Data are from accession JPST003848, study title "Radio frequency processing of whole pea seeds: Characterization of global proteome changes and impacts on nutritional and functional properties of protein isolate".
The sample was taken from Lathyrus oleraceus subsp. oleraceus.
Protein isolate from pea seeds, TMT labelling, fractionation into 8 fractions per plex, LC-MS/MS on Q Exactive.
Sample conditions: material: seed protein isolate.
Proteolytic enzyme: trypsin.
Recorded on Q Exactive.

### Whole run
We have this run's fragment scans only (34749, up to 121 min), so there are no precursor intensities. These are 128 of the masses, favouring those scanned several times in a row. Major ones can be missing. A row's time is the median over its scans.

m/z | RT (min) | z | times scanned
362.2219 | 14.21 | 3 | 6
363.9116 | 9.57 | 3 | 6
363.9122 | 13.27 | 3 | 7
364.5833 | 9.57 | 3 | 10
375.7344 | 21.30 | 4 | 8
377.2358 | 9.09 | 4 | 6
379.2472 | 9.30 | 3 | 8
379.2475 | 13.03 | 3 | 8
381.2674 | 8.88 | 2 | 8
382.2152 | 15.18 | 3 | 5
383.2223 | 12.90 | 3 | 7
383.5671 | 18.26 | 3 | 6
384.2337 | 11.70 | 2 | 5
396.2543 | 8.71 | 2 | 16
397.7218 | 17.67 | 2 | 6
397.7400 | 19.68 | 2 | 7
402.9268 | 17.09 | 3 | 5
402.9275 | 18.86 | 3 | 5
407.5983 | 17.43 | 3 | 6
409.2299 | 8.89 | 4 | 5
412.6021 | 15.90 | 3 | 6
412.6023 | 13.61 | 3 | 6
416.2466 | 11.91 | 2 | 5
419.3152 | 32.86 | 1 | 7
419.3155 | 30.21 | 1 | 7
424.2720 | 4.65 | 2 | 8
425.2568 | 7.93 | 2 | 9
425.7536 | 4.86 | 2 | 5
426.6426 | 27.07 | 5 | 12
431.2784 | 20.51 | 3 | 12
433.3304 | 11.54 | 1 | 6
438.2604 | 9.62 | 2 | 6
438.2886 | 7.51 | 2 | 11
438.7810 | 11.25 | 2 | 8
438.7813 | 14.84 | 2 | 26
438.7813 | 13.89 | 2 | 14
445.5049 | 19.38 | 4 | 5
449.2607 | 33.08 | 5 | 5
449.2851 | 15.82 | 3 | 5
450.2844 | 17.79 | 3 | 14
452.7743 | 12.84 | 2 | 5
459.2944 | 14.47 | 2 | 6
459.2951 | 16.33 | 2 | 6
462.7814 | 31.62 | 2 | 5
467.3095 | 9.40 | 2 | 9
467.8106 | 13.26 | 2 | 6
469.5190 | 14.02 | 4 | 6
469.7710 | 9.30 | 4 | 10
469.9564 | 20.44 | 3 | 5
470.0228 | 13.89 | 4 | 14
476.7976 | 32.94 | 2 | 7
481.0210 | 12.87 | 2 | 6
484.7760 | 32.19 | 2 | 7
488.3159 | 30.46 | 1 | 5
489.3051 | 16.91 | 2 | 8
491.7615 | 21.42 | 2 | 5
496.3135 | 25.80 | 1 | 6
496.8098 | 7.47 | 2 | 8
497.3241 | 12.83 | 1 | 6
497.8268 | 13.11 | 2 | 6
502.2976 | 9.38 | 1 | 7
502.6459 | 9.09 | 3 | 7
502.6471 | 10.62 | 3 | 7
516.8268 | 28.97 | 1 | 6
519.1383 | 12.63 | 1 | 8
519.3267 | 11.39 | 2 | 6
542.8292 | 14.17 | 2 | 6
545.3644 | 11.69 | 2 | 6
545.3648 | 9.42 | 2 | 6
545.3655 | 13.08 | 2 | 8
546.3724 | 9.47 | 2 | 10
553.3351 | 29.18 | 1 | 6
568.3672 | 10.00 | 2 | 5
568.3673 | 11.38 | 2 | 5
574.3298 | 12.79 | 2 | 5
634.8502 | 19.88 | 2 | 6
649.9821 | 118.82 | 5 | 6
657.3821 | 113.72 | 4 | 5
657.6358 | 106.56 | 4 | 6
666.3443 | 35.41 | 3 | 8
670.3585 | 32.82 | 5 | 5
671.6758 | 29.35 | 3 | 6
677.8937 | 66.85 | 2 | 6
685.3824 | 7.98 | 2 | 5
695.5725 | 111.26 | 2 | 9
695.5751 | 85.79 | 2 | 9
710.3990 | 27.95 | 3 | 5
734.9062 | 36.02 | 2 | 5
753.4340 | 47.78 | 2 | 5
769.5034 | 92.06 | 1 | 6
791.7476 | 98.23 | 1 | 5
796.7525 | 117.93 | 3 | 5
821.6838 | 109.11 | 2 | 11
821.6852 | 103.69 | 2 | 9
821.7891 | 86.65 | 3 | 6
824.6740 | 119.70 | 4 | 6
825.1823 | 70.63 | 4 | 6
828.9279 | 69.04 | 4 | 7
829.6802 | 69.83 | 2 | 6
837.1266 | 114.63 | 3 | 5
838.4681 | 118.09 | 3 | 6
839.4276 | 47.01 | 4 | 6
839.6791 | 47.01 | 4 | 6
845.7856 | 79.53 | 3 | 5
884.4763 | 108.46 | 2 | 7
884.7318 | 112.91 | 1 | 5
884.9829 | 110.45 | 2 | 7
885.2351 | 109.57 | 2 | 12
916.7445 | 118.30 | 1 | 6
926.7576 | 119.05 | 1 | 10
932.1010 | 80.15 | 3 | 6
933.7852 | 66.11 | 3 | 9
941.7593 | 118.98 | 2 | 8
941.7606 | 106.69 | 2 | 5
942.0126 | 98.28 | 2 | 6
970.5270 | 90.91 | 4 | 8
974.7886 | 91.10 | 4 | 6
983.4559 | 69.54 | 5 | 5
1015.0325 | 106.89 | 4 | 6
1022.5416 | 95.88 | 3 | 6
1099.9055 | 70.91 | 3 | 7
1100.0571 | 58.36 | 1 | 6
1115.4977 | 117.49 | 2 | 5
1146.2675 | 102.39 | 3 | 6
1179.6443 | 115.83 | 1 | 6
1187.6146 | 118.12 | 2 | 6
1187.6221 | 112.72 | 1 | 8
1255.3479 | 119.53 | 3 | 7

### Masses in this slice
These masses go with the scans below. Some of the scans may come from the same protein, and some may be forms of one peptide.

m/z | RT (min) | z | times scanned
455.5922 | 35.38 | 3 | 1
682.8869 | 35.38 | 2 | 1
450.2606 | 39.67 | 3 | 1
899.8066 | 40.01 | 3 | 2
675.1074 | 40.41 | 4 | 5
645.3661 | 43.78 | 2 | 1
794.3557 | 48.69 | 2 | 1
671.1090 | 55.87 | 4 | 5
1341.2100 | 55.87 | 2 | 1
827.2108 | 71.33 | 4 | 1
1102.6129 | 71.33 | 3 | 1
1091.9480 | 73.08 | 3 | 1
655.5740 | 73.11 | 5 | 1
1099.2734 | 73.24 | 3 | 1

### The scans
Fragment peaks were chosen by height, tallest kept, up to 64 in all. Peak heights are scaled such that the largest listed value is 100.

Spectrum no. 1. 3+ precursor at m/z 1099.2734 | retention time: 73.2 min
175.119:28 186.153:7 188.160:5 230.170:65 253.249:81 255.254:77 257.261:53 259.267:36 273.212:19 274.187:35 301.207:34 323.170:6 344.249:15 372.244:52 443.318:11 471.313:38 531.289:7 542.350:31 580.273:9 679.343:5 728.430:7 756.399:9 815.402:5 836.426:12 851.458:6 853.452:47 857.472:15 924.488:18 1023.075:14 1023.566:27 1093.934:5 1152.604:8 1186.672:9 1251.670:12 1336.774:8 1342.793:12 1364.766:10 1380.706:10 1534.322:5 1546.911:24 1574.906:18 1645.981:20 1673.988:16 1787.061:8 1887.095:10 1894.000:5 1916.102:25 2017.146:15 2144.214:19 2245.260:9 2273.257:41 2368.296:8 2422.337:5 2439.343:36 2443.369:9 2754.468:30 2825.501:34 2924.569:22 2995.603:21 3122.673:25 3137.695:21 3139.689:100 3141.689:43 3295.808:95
ID: no confident match

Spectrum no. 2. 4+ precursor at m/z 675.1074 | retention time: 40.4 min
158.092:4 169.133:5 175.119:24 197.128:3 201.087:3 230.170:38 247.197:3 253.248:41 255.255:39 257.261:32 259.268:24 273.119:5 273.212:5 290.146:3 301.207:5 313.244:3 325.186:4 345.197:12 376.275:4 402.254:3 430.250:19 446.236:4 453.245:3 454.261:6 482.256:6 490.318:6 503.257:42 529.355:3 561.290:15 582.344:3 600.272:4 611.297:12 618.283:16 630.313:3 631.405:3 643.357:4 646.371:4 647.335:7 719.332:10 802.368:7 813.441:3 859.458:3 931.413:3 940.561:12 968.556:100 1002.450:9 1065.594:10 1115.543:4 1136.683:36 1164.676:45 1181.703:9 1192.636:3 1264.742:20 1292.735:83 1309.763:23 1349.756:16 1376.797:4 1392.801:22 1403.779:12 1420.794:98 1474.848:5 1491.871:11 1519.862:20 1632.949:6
ID: [TMT6plex]-DHEK[TMT6plex]PVQQVIAEM[Oxidation]TNGGVDR - 99%
Assigned peaks: 175.119 (y1+); 290.146 (y2+); 446.236 (y4+); 503.257 (y5+); 345.197 (b1+); 482.256 (b2+); 611.297 (b3+); 968.556 (b4+); 1164.676 (b6+); 1292.735 (b7+); 1420.794 (b8+); 1519.862 (b9+); 1632.949 (b10+); 158.092 (y1-NH3+); 273.119 (y2-NH3+); 600.272 (y6-NH3+); 1403.779 (b8-NH3+); 454.261 (a2+); 940.561 (a4+); 1136.683 (a6+); 1264.742 (a7+); 1392.801 (a8+); 1491.871 (a9+); 169.133 (internal PV-CO); 197.128 (internal PV); 201.087 (internal AE); 325.186 (internal PVQ); 453.245 (internal PVQQ); 230.170 (cleaved tag)

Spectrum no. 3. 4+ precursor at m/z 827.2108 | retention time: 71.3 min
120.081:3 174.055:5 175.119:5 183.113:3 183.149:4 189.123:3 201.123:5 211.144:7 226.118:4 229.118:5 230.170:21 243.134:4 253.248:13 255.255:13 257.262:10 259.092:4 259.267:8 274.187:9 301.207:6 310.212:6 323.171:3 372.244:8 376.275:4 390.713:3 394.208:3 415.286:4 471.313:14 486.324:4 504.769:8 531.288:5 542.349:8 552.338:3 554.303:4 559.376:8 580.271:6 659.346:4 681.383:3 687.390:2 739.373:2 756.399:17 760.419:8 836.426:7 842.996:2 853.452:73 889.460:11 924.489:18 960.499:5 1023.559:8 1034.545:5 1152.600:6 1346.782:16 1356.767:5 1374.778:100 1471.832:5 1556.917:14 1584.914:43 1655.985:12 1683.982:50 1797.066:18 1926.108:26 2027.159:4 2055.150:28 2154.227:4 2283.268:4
ID: [TMT6plex]-AAVAW[Dioxidation]EAGK[TMT6plex]PLVIEEVEVAPPQAGEVR - 90%
Assigned peaks: 175.119 (y1+); 274.187 (y2+); 531.288 (y5+); 659.346 (y6+); 756.399 (y7+); 853.452 (y8+); 924.489 (y9+); 1023.559 (y10+); 1152.600 (y11+); 301.207 (b1+); 372.244 (b2+); 471.313 (b3+); 542.349 (b4+); 760.419 (b5+); 889.460 (b6+); 960.499 (b7+); 1374.778 (b9+); 1471.832 (b10+); 1584.914 (b11+); 1683.982 (b12+); 1797.066 (b13+); 1926.108 (b14+); 2055.150 (b15+); 2154.227 (b16+); 2283.268 (b17+); 739.373 (y7-NH3+); 836.426 (y8-NH3+); 1356.767 (b9-H2O+); 1346.782 (a9+); 1556.917 (a11+); 1655.985 (a12+); 2027.159 (a15+); 183.149 (internal PL-CO); 201.123 (internal EV-CO); 211.144 (internal PL); 226.118 (internal PQ); 229.118 (internal EV); 243.134 (internal IE); 259.092 (internal EE); 310.212 (internal PLV); 323.171 (internal PPQ); 394.208 (internal APPQ); 415.286 (internal GK[TMT6plex]); 486.324 (internal AGK[TMT6plex]); 552.338 (internal PLVIE); 580.271 (internal PPQAGE); 681.383 (internal PLVIEE); 230.170 (cleaved tag)

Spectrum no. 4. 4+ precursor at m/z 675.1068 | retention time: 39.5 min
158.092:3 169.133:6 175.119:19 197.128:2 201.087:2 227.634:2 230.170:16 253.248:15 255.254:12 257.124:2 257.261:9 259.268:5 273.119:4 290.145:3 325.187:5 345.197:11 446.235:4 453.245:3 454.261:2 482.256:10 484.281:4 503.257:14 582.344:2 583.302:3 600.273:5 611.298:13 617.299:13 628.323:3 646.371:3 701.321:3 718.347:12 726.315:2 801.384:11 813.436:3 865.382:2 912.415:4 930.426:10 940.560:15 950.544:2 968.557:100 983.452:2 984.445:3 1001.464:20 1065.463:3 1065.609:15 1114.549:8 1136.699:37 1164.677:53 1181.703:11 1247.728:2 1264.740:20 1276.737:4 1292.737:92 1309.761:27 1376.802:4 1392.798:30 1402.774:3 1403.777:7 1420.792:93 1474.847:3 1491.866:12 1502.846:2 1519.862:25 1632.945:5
The same precursor as scan 2. The peaks in common include scan 2's b7+, b8+, b9+, b10+, y1+, y2+, y4+ and y5+.
ID: [TMT6plex]-DHEK[TMT6plex]PVQQVIAEM[Oxidation]TNGGVDR - 99%
Assigned peaks: 175.119 (y1+); 290.145 (y2+); 446.235 (y4+); 503.257 (y5+); 617.299 (y6+); 718.347 (y7+); 865.382 (y8+); 1065.463 (y10+); 345.197 (b1+); 482.256 (b2+); 611.298 (b3+); 968.557 (b4+); 1065.609 (b5+); 1164.677 (b6+); 1292.737 (b7+); 1420.792 (b8+); 1519.862 (b9+); 1632.945 (b10+); 158.092 (y1-NH3+); 273.119 (y2-NH3+); 600.273 (y6-NH3+); 701.321 (y7-NH3+); 801.384 (y8-CH4SO+); 930.426 (y9-CH4SO+); 1001.464 (y10-CH4SO+); 1114.549 (y11-CH4SO+); 950.544 (b4-H2O+); 1402.774 (b8-H2O+); 1403.777 (b8-NH3+); 1502.846 (b9-NH3+); 454.261 (a2+); 583.302 (a3+); 940.560 (a4+); 1264.740 (a7+); 1392.798 (a8+); 1491.866 (a9+); 169.133 (internal PV-CO); 197.128 (internal PV); 201.087 (internal AE); 257.124 (internal QQ); 325.187 (internal PVQ); 453.245 (internal PVQQ); 230.170 (cleaved tag)

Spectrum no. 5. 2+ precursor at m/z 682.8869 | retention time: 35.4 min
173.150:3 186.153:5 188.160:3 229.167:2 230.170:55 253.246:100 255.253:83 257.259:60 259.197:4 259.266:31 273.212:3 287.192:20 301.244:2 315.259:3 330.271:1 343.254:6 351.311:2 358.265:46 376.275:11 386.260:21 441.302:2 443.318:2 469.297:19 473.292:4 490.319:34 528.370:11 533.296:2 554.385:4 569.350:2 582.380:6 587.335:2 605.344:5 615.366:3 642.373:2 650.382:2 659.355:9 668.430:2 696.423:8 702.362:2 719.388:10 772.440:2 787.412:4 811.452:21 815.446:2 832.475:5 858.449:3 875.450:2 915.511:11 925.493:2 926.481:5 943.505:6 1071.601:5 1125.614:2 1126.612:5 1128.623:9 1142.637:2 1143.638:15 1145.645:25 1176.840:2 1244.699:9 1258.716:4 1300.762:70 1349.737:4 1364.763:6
ID: [TMT6plex]-GVM[Oxidation]LNDNK[TMT6plex] - 50% / [TMT6plex]-GVM[Oxidation]INDNK[TMT6plex] - 50%
Assigned peaks for the first candidate: 376.275 (y1+); 490.319 (y2+); 605.344 (y3+); 719.388 (y4+); 832.475 (y5+); 287.192 (b1+); 386.260 (b2+); 533.296 (b3+); 875.450 (b6+); 473.292 (y2-NH3+); 587.335 (y3-H2O+); 702.362 (y4-NH3+); 815.446 (y5-NH3+); 915.511 (y6-CH4SO+); 469.297 (b3-CH4SO+); 582.380 (b4-CH4SO+); 696.423 (b5-CH4SO+); 811.452 (b6-CH4SO+); 925.493 (b7-CH4SO+); 259.197 (a1+); 358.265 (a2+); 1364.763 (precursor+); 230.170 (cleaved tag)

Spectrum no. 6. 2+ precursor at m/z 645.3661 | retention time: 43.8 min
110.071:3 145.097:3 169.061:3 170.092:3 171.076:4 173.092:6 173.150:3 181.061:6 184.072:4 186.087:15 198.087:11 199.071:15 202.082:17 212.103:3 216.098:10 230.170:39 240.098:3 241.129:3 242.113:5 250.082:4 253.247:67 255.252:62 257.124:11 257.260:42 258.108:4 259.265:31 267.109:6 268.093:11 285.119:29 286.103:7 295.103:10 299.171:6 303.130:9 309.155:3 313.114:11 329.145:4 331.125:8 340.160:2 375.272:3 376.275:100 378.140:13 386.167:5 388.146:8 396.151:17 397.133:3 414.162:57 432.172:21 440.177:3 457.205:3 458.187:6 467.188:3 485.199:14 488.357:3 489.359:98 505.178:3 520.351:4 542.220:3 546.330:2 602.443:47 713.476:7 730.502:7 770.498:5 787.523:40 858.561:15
ID: [Acetyl]-SSNTAGQIIK[TMT6plex] - 99%
Assigned peaks: 376.275 (y1+); 489.359 (y2+); 602.443 (y3+); 730.502 (y4+); 787.523 (y5+); 858.561 (y6+); 331.125 (b3+); 432.172 (b4+); 713.476 (y4-NH3+); 770.498 (y5-NH3+); 199.071 (b2-H2O+); 313.114 (b3-H2O+); 414.162 (b4-H2O+); 485.199 (b5-H2O+); 542.220 (b6-H2O+); 303.130 (a3+); 145.097 (internal TA-CO); 173.092 (internal TA); 184.072 (internal SN-H2O); 186.087 (internal GQ); 198.087 (internal NT-H2O); 202.082 (internal SN); 216.098 (internal NT); 257.124 (internal AGQ); 299.171 (internal GQI); 230.170 (cleaved tag)

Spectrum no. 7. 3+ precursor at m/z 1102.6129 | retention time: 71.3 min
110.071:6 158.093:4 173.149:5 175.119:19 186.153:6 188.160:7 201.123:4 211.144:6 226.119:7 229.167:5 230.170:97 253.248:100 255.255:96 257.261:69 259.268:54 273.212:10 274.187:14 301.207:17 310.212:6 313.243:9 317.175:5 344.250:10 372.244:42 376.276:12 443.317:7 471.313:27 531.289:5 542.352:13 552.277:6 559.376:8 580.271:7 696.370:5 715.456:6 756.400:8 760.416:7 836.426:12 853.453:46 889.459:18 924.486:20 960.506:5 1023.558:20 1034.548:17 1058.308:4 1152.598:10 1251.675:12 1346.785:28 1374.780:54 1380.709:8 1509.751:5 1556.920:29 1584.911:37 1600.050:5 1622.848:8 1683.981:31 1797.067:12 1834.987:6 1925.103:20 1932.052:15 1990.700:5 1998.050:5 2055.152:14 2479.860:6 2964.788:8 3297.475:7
Same neutral mass as scan 3, at another charge and at about the same time. The peaks in common include scan 3's y1+, y2+, y5+, y7+, y8+, y9+, y10+ and y11+.
ID: [TMT6plex]-AAVAW[Dioxidation]EAGK[TMT6plex]PLVIEEVEVAPPQAGEVR - 90%
Assigned peaks: 175.119 (y1+); 274.187 (y2+); 531.289 (y5+); 756.400 (y7+); 853.453 (y8+); 924.486 (y9+); 1023.558 (y10+); 1152.598 (y11+); 1251.675 (y12+); 1380.709 (y13+); 1509.751 (y14+); 1622.848 (y15+); 1834.987 (y17+); 1932.052 (y18+); 301.207 (b1+); 372.244 (b2+); 471.313 (b3+); 542.352 (b4+); 760.416 (b5+); 889.459 (b6+); 960.506 (b7+); 1374.780 (b9+); 1584.911 (b11+); 1683.981 (b12+); 1797.067 (b13+); 2055.152 (b15+); 158.093 (y1-NH3+); 836.426 (y8-NH3+); 273.212 (a1+); 344.250 (a2+); 443.317 (a3+); 1346.785 (a9+); 1556.920 (a11+); 211.144 (internal PL); 226.119 (internal PQ); 310.212 (internal PLV); 580.271 (internal PPQAGE); 230.170 (cleaved tag)

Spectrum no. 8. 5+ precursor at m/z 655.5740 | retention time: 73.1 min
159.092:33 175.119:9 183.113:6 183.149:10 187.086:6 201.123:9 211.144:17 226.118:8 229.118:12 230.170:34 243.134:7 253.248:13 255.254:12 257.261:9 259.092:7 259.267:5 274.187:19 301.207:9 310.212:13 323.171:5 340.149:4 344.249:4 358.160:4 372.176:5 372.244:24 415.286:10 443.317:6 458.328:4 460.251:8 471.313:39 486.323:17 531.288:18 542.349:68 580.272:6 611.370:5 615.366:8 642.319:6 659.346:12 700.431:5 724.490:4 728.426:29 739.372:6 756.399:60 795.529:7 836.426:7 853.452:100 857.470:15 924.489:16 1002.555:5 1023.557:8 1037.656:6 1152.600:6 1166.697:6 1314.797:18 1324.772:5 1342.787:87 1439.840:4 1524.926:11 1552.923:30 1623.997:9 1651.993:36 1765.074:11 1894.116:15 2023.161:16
Against scan 3, the neutral mass is about 31.98 Da lighter. Shared peaks include scan 3's y2+, y5+, y6+, y7+, y8+, y9+, y10+ and y11+. Shifted by that mass: that scan's b5+ to 728.426, b6+ to 857.470, b9+ to 1342.787, b10+ to 1439.840, b11+ to 1552.923.
ID: [TMT6plex]-AAVAWEAGK[TMT6plex]PLVIEEVEVAPPQAGEVR - 99%
Assigned peaks: 175.119 (y1+); 274.187 (y2+); 460.251 (y4+); 531.288 (y5+); 659.346 (y6+); 756.399 (y7+); 853.452 (y8+); 924.489 (y9+); 1023.557 (y10+); 1152.600 (y11+); 301.207 (b1+); 372.244 (b2+); 471.313 (b3+); 542.349 (b4+); 728.426 (b5+); 857.470 (b6+); 1342.787 (b9+); 1439.840 (b10+); 1552.923 (b11+); 1651.993 (b12+); 1765.074 (b13+); 1894.116 (b14+); 2023.161 (b15+); 642.319 (y6-NH3+); 739.372 (y7-NH3+); 836.426 (y8-NH3+); 1324.772 (b9-H2O+); 344.249 (a2+); 443.317 (a3+); 700.431 (a5+); 1314.797 (a9+); 1524.926 (a11+); 1623.997 (a12+); 183.149 (internal PL-CO); 201.123 (internal EV-CO); 211.144 (internal PL); 226.118 (internal PQ); 229.118 (internal EV); 243.134 (internal IE); 259.092 (internal EE); 310.212 (internal PLV); 323.171 (internal PPQ); 340.149 (internal EEV-H2O); 358.160 (internal EEV); 372.176 (internal IEE); 415.286 (internal GK[TMT6plex]); 486.323 (internal AGK[TMT6plex]); 580.272 (internal PPQAGE); 615.366 (internal EAGK[TMT6plex]); 159.092 (immonium W); 230.170 (cleaved tag)

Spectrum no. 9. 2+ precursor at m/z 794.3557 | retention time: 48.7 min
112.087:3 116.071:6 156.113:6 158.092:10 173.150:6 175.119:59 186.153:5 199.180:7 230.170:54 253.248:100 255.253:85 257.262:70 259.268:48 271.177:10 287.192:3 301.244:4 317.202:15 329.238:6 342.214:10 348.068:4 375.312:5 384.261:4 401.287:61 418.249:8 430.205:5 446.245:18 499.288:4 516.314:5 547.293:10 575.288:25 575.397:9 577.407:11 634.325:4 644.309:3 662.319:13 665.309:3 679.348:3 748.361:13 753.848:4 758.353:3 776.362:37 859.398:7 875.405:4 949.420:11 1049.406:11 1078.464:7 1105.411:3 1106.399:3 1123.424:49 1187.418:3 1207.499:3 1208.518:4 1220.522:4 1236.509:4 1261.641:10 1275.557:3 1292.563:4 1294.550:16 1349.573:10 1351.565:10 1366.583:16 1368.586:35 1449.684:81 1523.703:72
ID: [+229.1629]-SEESNM[+15.9949]C[+45.9877]DLLR - 90%
Assigned peaks: 175.119 (y1+); 401.287 (y3+); 516.314 (y4+); 665.309 (y5+); 317.202 (b1+); 446.245 (b2+); 575.288 (b3+); 662.319 (b4+); 776.362 (b5+); 1187.418 (b8+); 158.092 (y1-NH3+); 271.177 (y2-NH3+); 384.261 (y3-NH3+); 499.288 (y4-NH3+); 949.420 (y8-CH4SO+); 1078.464 (y9-CH4SO+); 644.309 (b4-H2O+); 758.353 (b5-H2O+); 859.398 (b6-CH4SO+); 1123.424 (b8-CH4SO+); 1236.509 (b9-CH4SO+); 418.249 (a2+); 547.293 (a3+); 634.325 (a4+); 112.087 (immonium R-NH3); 230.170 (cleaved tag)

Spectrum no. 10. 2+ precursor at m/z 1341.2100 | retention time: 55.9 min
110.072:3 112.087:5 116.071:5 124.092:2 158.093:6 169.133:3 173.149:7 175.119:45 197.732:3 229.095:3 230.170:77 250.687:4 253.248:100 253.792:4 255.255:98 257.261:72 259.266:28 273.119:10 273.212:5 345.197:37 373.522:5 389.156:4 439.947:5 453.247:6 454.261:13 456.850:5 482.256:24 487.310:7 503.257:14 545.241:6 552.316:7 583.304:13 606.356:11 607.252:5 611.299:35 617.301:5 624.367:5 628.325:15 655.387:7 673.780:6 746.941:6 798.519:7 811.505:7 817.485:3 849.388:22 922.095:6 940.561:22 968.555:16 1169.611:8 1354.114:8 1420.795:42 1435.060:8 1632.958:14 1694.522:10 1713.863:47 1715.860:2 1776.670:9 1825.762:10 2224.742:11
Compared with scan 4, the neutral mass is about 15.99 Da lighter. The peaks in common include that scan's b2+, b3+, b4+, b8+, b10+, y1+, y5+ and y6+. Shifted by that mass: that scan's y8+ to 849.388.
ID: [TMT6plex]-DHEK[TMT6plex]PVQQVIAEMTNGGVDR - 99%
Assigned peaks: 175.119 (y1+); 503.257 (y5+); 617.301 (y6+); 849.388 (y8+); 1713.863 (y16+); 345.197 (b1+); 482.256 (b2+); 611.299 (b3+); 968.555 (b4+); 1420.795 (b8+); 1632.958 (b10+); 158.093 (y1-NH3+); 273.119 (y2-NH3+); 454.261 (a2+); 583.304 (a3+); 940.561 (a4+); 229.095 (internal NGG); 453.247 (internal PVQQ); 552.316 (internal PVQQV); 606.356 (internal HEK[TMT6plex]-H2O); 624.367 (internal HEK[TMT6plex]); 110.072 (immonium H); 112.087 (immonium R-NH3); 230.170 (cleaved tag)

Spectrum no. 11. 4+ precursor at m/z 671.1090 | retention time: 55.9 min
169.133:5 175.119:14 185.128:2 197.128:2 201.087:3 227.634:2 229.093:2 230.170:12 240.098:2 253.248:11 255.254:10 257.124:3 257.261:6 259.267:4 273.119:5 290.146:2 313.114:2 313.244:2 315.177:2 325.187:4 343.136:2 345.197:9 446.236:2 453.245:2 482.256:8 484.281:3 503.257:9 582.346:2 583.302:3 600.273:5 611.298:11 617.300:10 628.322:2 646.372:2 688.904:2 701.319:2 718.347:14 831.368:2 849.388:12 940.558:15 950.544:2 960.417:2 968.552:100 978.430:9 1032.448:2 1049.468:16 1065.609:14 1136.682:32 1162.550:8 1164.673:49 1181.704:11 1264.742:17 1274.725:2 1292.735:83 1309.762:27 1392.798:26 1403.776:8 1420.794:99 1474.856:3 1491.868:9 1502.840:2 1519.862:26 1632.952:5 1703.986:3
Same neutral mass as scan 10, at another charge and at about the same time. Shared peaks include that scan's b3+, b4+, b8+, b10+, y1+, y5+, y6+ and y8+.
ID: [TMT6plex]-DHEK[TMT6plex]PVQQVIAEMTNGGVDR - 99%
Assigned peaks: 175.119 (y1+); 290.146 (y2+); 446.236 (y4+); 503.257 (y5+); 617.300 (y6+); 718.347 (y7+); 849.388 (y8+); 978.430 (y9+); 1049.468 (y10+); 1162.550 (y11+); 345.197 (b1+); 482.256 (b2+); 611.298 (b3+); 968.552 (b4+); 1065.609 (b5+); 1164.673 (b6+); 1292.735 (b7+); 1420.794 (b8+); 1519.862 (b9+); 1632.952 (b10+); 1703.986 (b11+); 273.119 (y2-NH3+); 600.273 (y6-NH3+); 701.319 (y7-NH3+); 960.417 (y9-H2O+); 1032.448 (y10-NH3+); 950.544 (b4-H2O+); 1274.725 (b7-H2O+); 1403.776 (b8-NH3+); 1502.840 (b9-NH3+); 583.302 (a3+); 940.558 (a4+); 1136.682 (a6+); 1264.742 (a7+); 1392.798 (a8+); 1491.868 (a9+); 169.133 (internal PV-CO); 185.128 (internal IA); 197.128 (internal PV); 201.087 (internal AE); 229.093 (internal NGG); 257.124 (internal QQ); 325.187 (internal PVQ); 453.245 (internal PVQQ); 230.170 (cleaved tag)

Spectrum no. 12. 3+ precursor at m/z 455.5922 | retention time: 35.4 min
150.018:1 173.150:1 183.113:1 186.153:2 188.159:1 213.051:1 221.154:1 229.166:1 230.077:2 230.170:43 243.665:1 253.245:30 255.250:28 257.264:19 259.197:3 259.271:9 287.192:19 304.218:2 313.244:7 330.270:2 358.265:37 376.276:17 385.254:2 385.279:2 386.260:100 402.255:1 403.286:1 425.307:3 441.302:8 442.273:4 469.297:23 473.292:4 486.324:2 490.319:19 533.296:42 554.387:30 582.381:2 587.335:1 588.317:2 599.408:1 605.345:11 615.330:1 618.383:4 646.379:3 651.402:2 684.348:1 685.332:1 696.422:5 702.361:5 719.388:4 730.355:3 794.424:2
ID: [TMT6plex]-GVM[Oxidation]LNDNK[TMT6plex] - 50% / [TMT6plex]-GVM[Oxidation]INDNK[TMT6plex] - 50%
Assigned peaks for the first candidate: 376.276 (y1+); 490.319 (y2+); 605.345 (y3+); 719.388 (y4+); 287.192 (b1+); 386.260 (b2+); 533.296 (b3+); 646.379 (b4+); 473.292 (y2-NH3+); 587.335 (y3-H2O+); 588.317 (y3-NH3+); 702.361 (y4-NH3+); 469.297 (b3-CH4SO+); 582.381 (b4-CH4SO+); 696.422 (b5-CH4SO+); 259.197 (a1+); 358.265 (a2+); 618.383 (a4+); 230.077 (internal ND); 230.170 (cleaved tag)

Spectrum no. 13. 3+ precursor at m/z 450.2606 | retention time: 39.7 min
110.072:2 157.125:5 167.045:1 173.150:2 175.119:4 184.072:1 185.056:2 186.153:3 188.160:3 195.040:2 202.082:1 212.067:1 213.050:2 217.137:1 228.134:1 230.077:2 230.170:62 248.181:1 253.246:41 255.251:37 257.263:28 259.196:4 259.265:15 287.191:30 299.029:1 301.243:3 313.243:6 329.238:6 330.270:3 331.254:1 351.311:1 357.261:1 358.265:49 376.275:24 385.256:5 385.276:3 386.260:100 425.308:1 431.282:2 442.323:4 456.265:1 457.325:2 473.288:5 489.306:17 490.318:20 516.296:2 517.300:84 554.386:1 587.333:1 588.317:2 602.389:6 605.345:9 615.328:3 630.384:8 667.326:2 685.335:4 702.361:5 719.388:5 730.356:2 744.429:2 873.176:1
ID: [TMT6plex]-GVMLNDNK[TMT6plex] - 50% / [TMT6plex]-GVMINDNK[TMT6plex] - 50%
Assigned peaks for the first candidate: 376.275 (y1+); 490.318 (y2+); 605.345 (y3+); 719.388 (y4+); 287.191 (b1+); 386.260 (b2+); 517.300 (b3+); 630.384 (b4+); 744.429 (b5+); 473.288 (y2-NH3+); 587.333 (y3-H2O+); 588.317 (y3-NH3+); 702.361 (y4-NH3+); 259.196 (a1+); 358.265 (a2+); 489.306 (a3+); 602.389 (a4+); 202.082 (internal ND-CO); 228.134 (internal LN); 230.077 (internal ND); 230.170 (cleaved tag)

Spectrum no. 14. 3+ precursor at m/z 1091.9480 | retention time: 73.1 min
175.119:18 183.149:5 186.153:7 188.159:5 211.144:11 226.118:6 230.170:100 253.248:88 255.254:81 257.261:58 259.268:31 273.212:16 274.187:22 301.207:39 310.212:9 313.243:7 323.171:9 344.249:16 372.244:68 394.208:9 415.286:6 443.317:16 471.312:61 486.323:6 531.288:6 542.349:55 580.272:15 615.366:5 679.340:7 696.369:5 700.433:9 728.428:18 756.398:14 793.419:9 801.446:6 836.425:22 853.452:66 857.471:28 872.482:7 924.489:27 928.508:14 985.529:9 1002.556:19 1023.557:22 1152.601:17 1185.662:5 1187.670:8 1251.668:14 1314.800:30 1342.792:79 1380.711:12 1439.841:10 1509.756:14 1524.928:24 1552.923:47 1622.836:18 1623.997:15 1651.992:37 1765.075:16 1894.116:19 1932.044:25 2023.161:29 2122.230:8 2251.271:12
Same neutral mass as scan 8, at another charge and at about the same time. Recurring here: that scan's y1+, y2+, y5+, y7+, y8+, y9+, y10+ and y11+.
ID: [TMT6plex]-AAVAWEAGK[TMT6plex]PLVIEEVEVAPPQAGEVR - 99%
Assigned peaks: 175.119 (y1+); 274.187 (y2+); 531.288 (y5+); 756.398 (y7+); 853.452 (y8+); 924.489 (y9+); 1023.557 (y10+); 1152.601 (y11+); 1251.668 (y12+); 1380.711 (y13+); 1509.756 (y14+); 1622.836 (y15+); 1932.044 (y18+); 301.207 (b1+); 372.244 (b2+); 471.312 (b3+); 542.349 (b4+); 728.428 (b5+); 857.471 (b6+); 928.508 (b7+); 985.529 (b8+); 1342.792 (b9+); 1439.841 (b10+); 1552.923 (b11+); 1651.992 (b12+); 1765.075 (b13+); 1894.116 (b14+); 2023.161 (b15+); 2122.230 (b16+); 2251.271 (b17+); 836.425 (y8-NH3+); 273.212 (a1+); 344.249 (a2+); 443.317 (a3+); 700.433 (a5+); 1314.800 (a9+); 1524.928 (a11+); 1623.997 (a12+); 183.149 (internal PL-CO); 211.144 (internal PL); 226.118 (internal PQ); 310.212 (internal PLV); 323.171 (internal PPQ); 394.208 (internal APPQ); 415.286 (internal GK[TMT6plex]); 486.323 (internal AGK[TMT6plex]); 580.272 (internal PPQAGE); 615.366 (internal EAGK[TMT6plex]); 230.170 (cleaved tag)

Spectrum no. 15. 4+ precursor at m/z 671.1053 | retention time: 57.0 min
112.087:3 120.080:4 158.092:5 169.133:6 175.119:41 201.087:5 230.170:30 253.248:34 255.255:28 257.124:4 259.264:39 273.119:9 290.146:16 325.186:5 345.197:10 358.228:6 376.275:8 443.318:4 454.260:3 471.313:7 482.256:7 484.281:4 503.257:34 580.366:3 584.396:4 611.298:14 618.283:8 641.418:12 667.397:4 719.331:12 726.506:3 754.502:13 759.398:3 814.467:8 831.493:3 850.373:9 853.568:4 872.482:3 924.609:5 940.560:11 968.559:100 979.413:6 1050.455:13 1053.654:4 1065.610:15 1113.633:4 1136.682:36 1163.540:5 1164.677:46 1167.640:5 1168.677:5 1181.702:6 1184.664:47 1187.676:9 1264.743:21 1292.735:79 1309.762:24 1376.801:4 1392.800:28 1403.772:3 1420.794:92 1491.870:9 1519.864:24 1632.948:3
The same neutral mass as scan 10, at another charge. Recurring here: that scan's b1+, b2+, b3+, b4+, b8+, b10+, y1+ and y5+.
ID: [TMT6plex]-DHEK[TMT6plex]PVQQVIAEMTNGGVDR - 99%
Assigned peaks: 175.119 (y1+); 290.146 (y2+); 503.257 (y5+); 345.197 (b1+); 482.256 (b2+); 611.298 (b3+); 968.559 (b4+); 1065.610 (b5+); 1164.677 (b6+); 1292.735 (b7+); 1420.794 (b8+); 1519.864 (b9+); 1632.948 (b10+); 158.092 (y1-NH3+); 273.119 (y2-NH3+); 1403.772 (b8-NH3+); 454.260 (a2+); 940.560 (a4+); 1136.682 (a6+); 1264.743 (a7+); 1392.800 (a8+); 1491.870 (a9+); 201.087 (internal AE); 257.124 (internal QQ); 325.186 (internal PVQ); 112.087 (immonium R-NH3); 230.170 (cleaved tag)

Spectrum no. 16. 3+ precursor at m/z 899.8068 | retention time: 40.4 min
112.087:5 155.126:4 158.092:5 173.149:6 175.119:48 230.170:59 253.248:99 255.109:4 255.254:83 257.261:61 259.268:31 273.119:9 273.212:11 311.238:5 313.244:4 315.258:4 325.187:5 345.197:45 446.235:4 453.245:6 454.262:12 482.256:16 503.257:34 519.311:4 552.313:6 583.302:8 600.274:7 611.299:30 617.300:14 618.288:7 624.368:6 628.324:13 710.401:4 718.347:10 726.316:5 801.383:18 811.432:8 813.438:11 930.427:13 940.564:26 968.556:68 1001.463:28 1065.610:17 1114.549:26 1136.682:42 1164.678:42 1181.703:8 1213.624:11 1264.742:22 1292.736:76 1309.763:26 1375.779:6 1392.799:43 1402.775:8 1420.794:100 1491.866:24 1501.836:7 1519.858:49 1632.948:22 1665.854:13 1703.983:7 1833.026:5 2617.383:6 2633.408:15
Same neutral mass as scan 4, at another charge. Recurring here: scan 4's b8+, b9+, b10+, y1+, y4+, y5+, y6+ and y7+.
ID: [TMT6plex]-DHEK[TMT6plex]PVQQVIAEM[Oxidation]TNGGVDR - 99%
Assigned peaks: 175.119 (y1+); 446.235 (y4+); 503.257 (y5+); 617.300 (y6+); 718.347 (y7+); 345.197 (b1+); 482.256 (b2+); 611.299 (b3+); 968.556 (b4+); 1065.610 (b5+); 1164.678 (b6+); 1292.736 (b7+); 1420.794 (b8+); 1519.858 (b9+); 1632.948 (b10+); 1703.983 (b11+); 1833.026 (b12+); 158.092 (y1-NH3+); 273.119 (y2-NH3+); 600.274 (y6-NH3+); 801.383 (y8-CH4SO+); 930.427 (y9-CH4SO+); 1001.463 (y10-CH4SO+); 1114.549 (y11-CH4SO+); 1213.624 (y12-CH4SO+); 1665.854 (y16-CH4SO+); 1402.775 (b8-H2O+); 454.262 (a2+); 583.302 (a3+); 940.564 (a4+); 1136.682 (a6+); 1264.742 (a7+); 1392.799 (a8+); 1491.866 (a9+); 325.187 (internal PVQ); 453.245 (internal PVQQ); 552.313 (internal PVQQV); 624.368 (internal HEK[TMT6plex]); 112.087 (immonium R-NH3); 230.170 (cleaved tag)

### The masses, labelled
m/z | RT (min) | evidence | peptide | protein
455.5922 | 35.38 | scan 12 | [TMT6plex]-GVM[Oxidation]LNDNK[TMT6plex] (I or L uncertain) | Alcohol dehydrogenase 1 (P12886)
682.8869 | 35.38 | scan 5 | [TMT6plex]-GVM[Oxidation]LNDNK[TMT6plex] (I or L uncertain) | Alcohol dehydrogenase 1 (P12886)
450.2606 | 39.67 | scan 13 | [TMT6plex]-GVMLNDNK[TMT6plex] (I or L uncertain) | Alcohol dehydrogenase 1 (P12886)
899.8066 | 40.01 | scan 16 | [TMT6plex]-DHEK[TMT6plex]PVQQVIAEM[Oxidation]TNGGVDR | a variant or close relative of Alcohol dehydrogenase 1 (P12886)
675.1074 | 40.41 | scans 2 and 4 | [TMT6plex]-DHEK[TMT6plex]PVQQVIAEM[Oxidation]TNGGVDR | a variant or close relative of Alcohol dehydrogenase 1 (P12886)
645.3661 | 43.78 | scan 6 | [Acetyl]-SSNTAGQIIK[TMT6plex] | a variant or close relative of Alcohol dehydrogenase 1 (P12886)
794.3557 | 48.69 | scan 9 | [+229.1629]-SEESNM[+15.9949]C[+45.9877]DLLR | Alcohol dehydrogenase 1 (P12886)
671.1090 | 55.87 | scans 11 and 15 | [TMT6plex]-DHEK[TMT6plex]PVQQVIAEMTNGGVDR | a variant or close relative of Alcohol dehydrogenase 1 (P12886)
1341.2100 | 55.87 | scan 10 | [TMT6plex]-DHEK[TMT6plex]PVQQVIAEMTNGGVDR | a variant or close relative of Alcohol dehydrogenase 1 (P12886)
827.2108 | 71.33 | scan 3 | [TMT6plex]-AAVAW[Dioxidation]EAGK[TMT6plex]PLVIEEVEVAPPQAGEVR | Alcohol dehydrogenase 1 (P12886)
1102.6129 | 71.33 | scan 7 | [TMT6plex]-AAVAW[Dioxidation]EAGK[TMT6plex]PLVIEEVEVAPPQAGEVR | Alcohol dehydrogenase 1 (P12886)
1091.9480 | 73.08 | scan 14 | [TMT6plex]-AAVAWEAGK[TMT6plex]PLVIEEVEVAPPQAGEVR | Alcohol dehydrogenase 1 (P12886)
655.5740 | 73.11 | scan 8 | [TMT6plex]-AAVAWEAGK[TMT6plex]PLVIEEVEVAPPQAGEVR | Alcohol dehydrogenase 1 (P12886)
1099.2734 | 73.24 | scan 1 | no label | -

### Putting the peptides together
- Scans 2, 3, 4, 5, 6, 7, 8, 9, 10, 11, 12, 13, 14, 15 and 16: 5 peptides of Alcohol dehydrogenase 1 (P12886) or of its close relatives.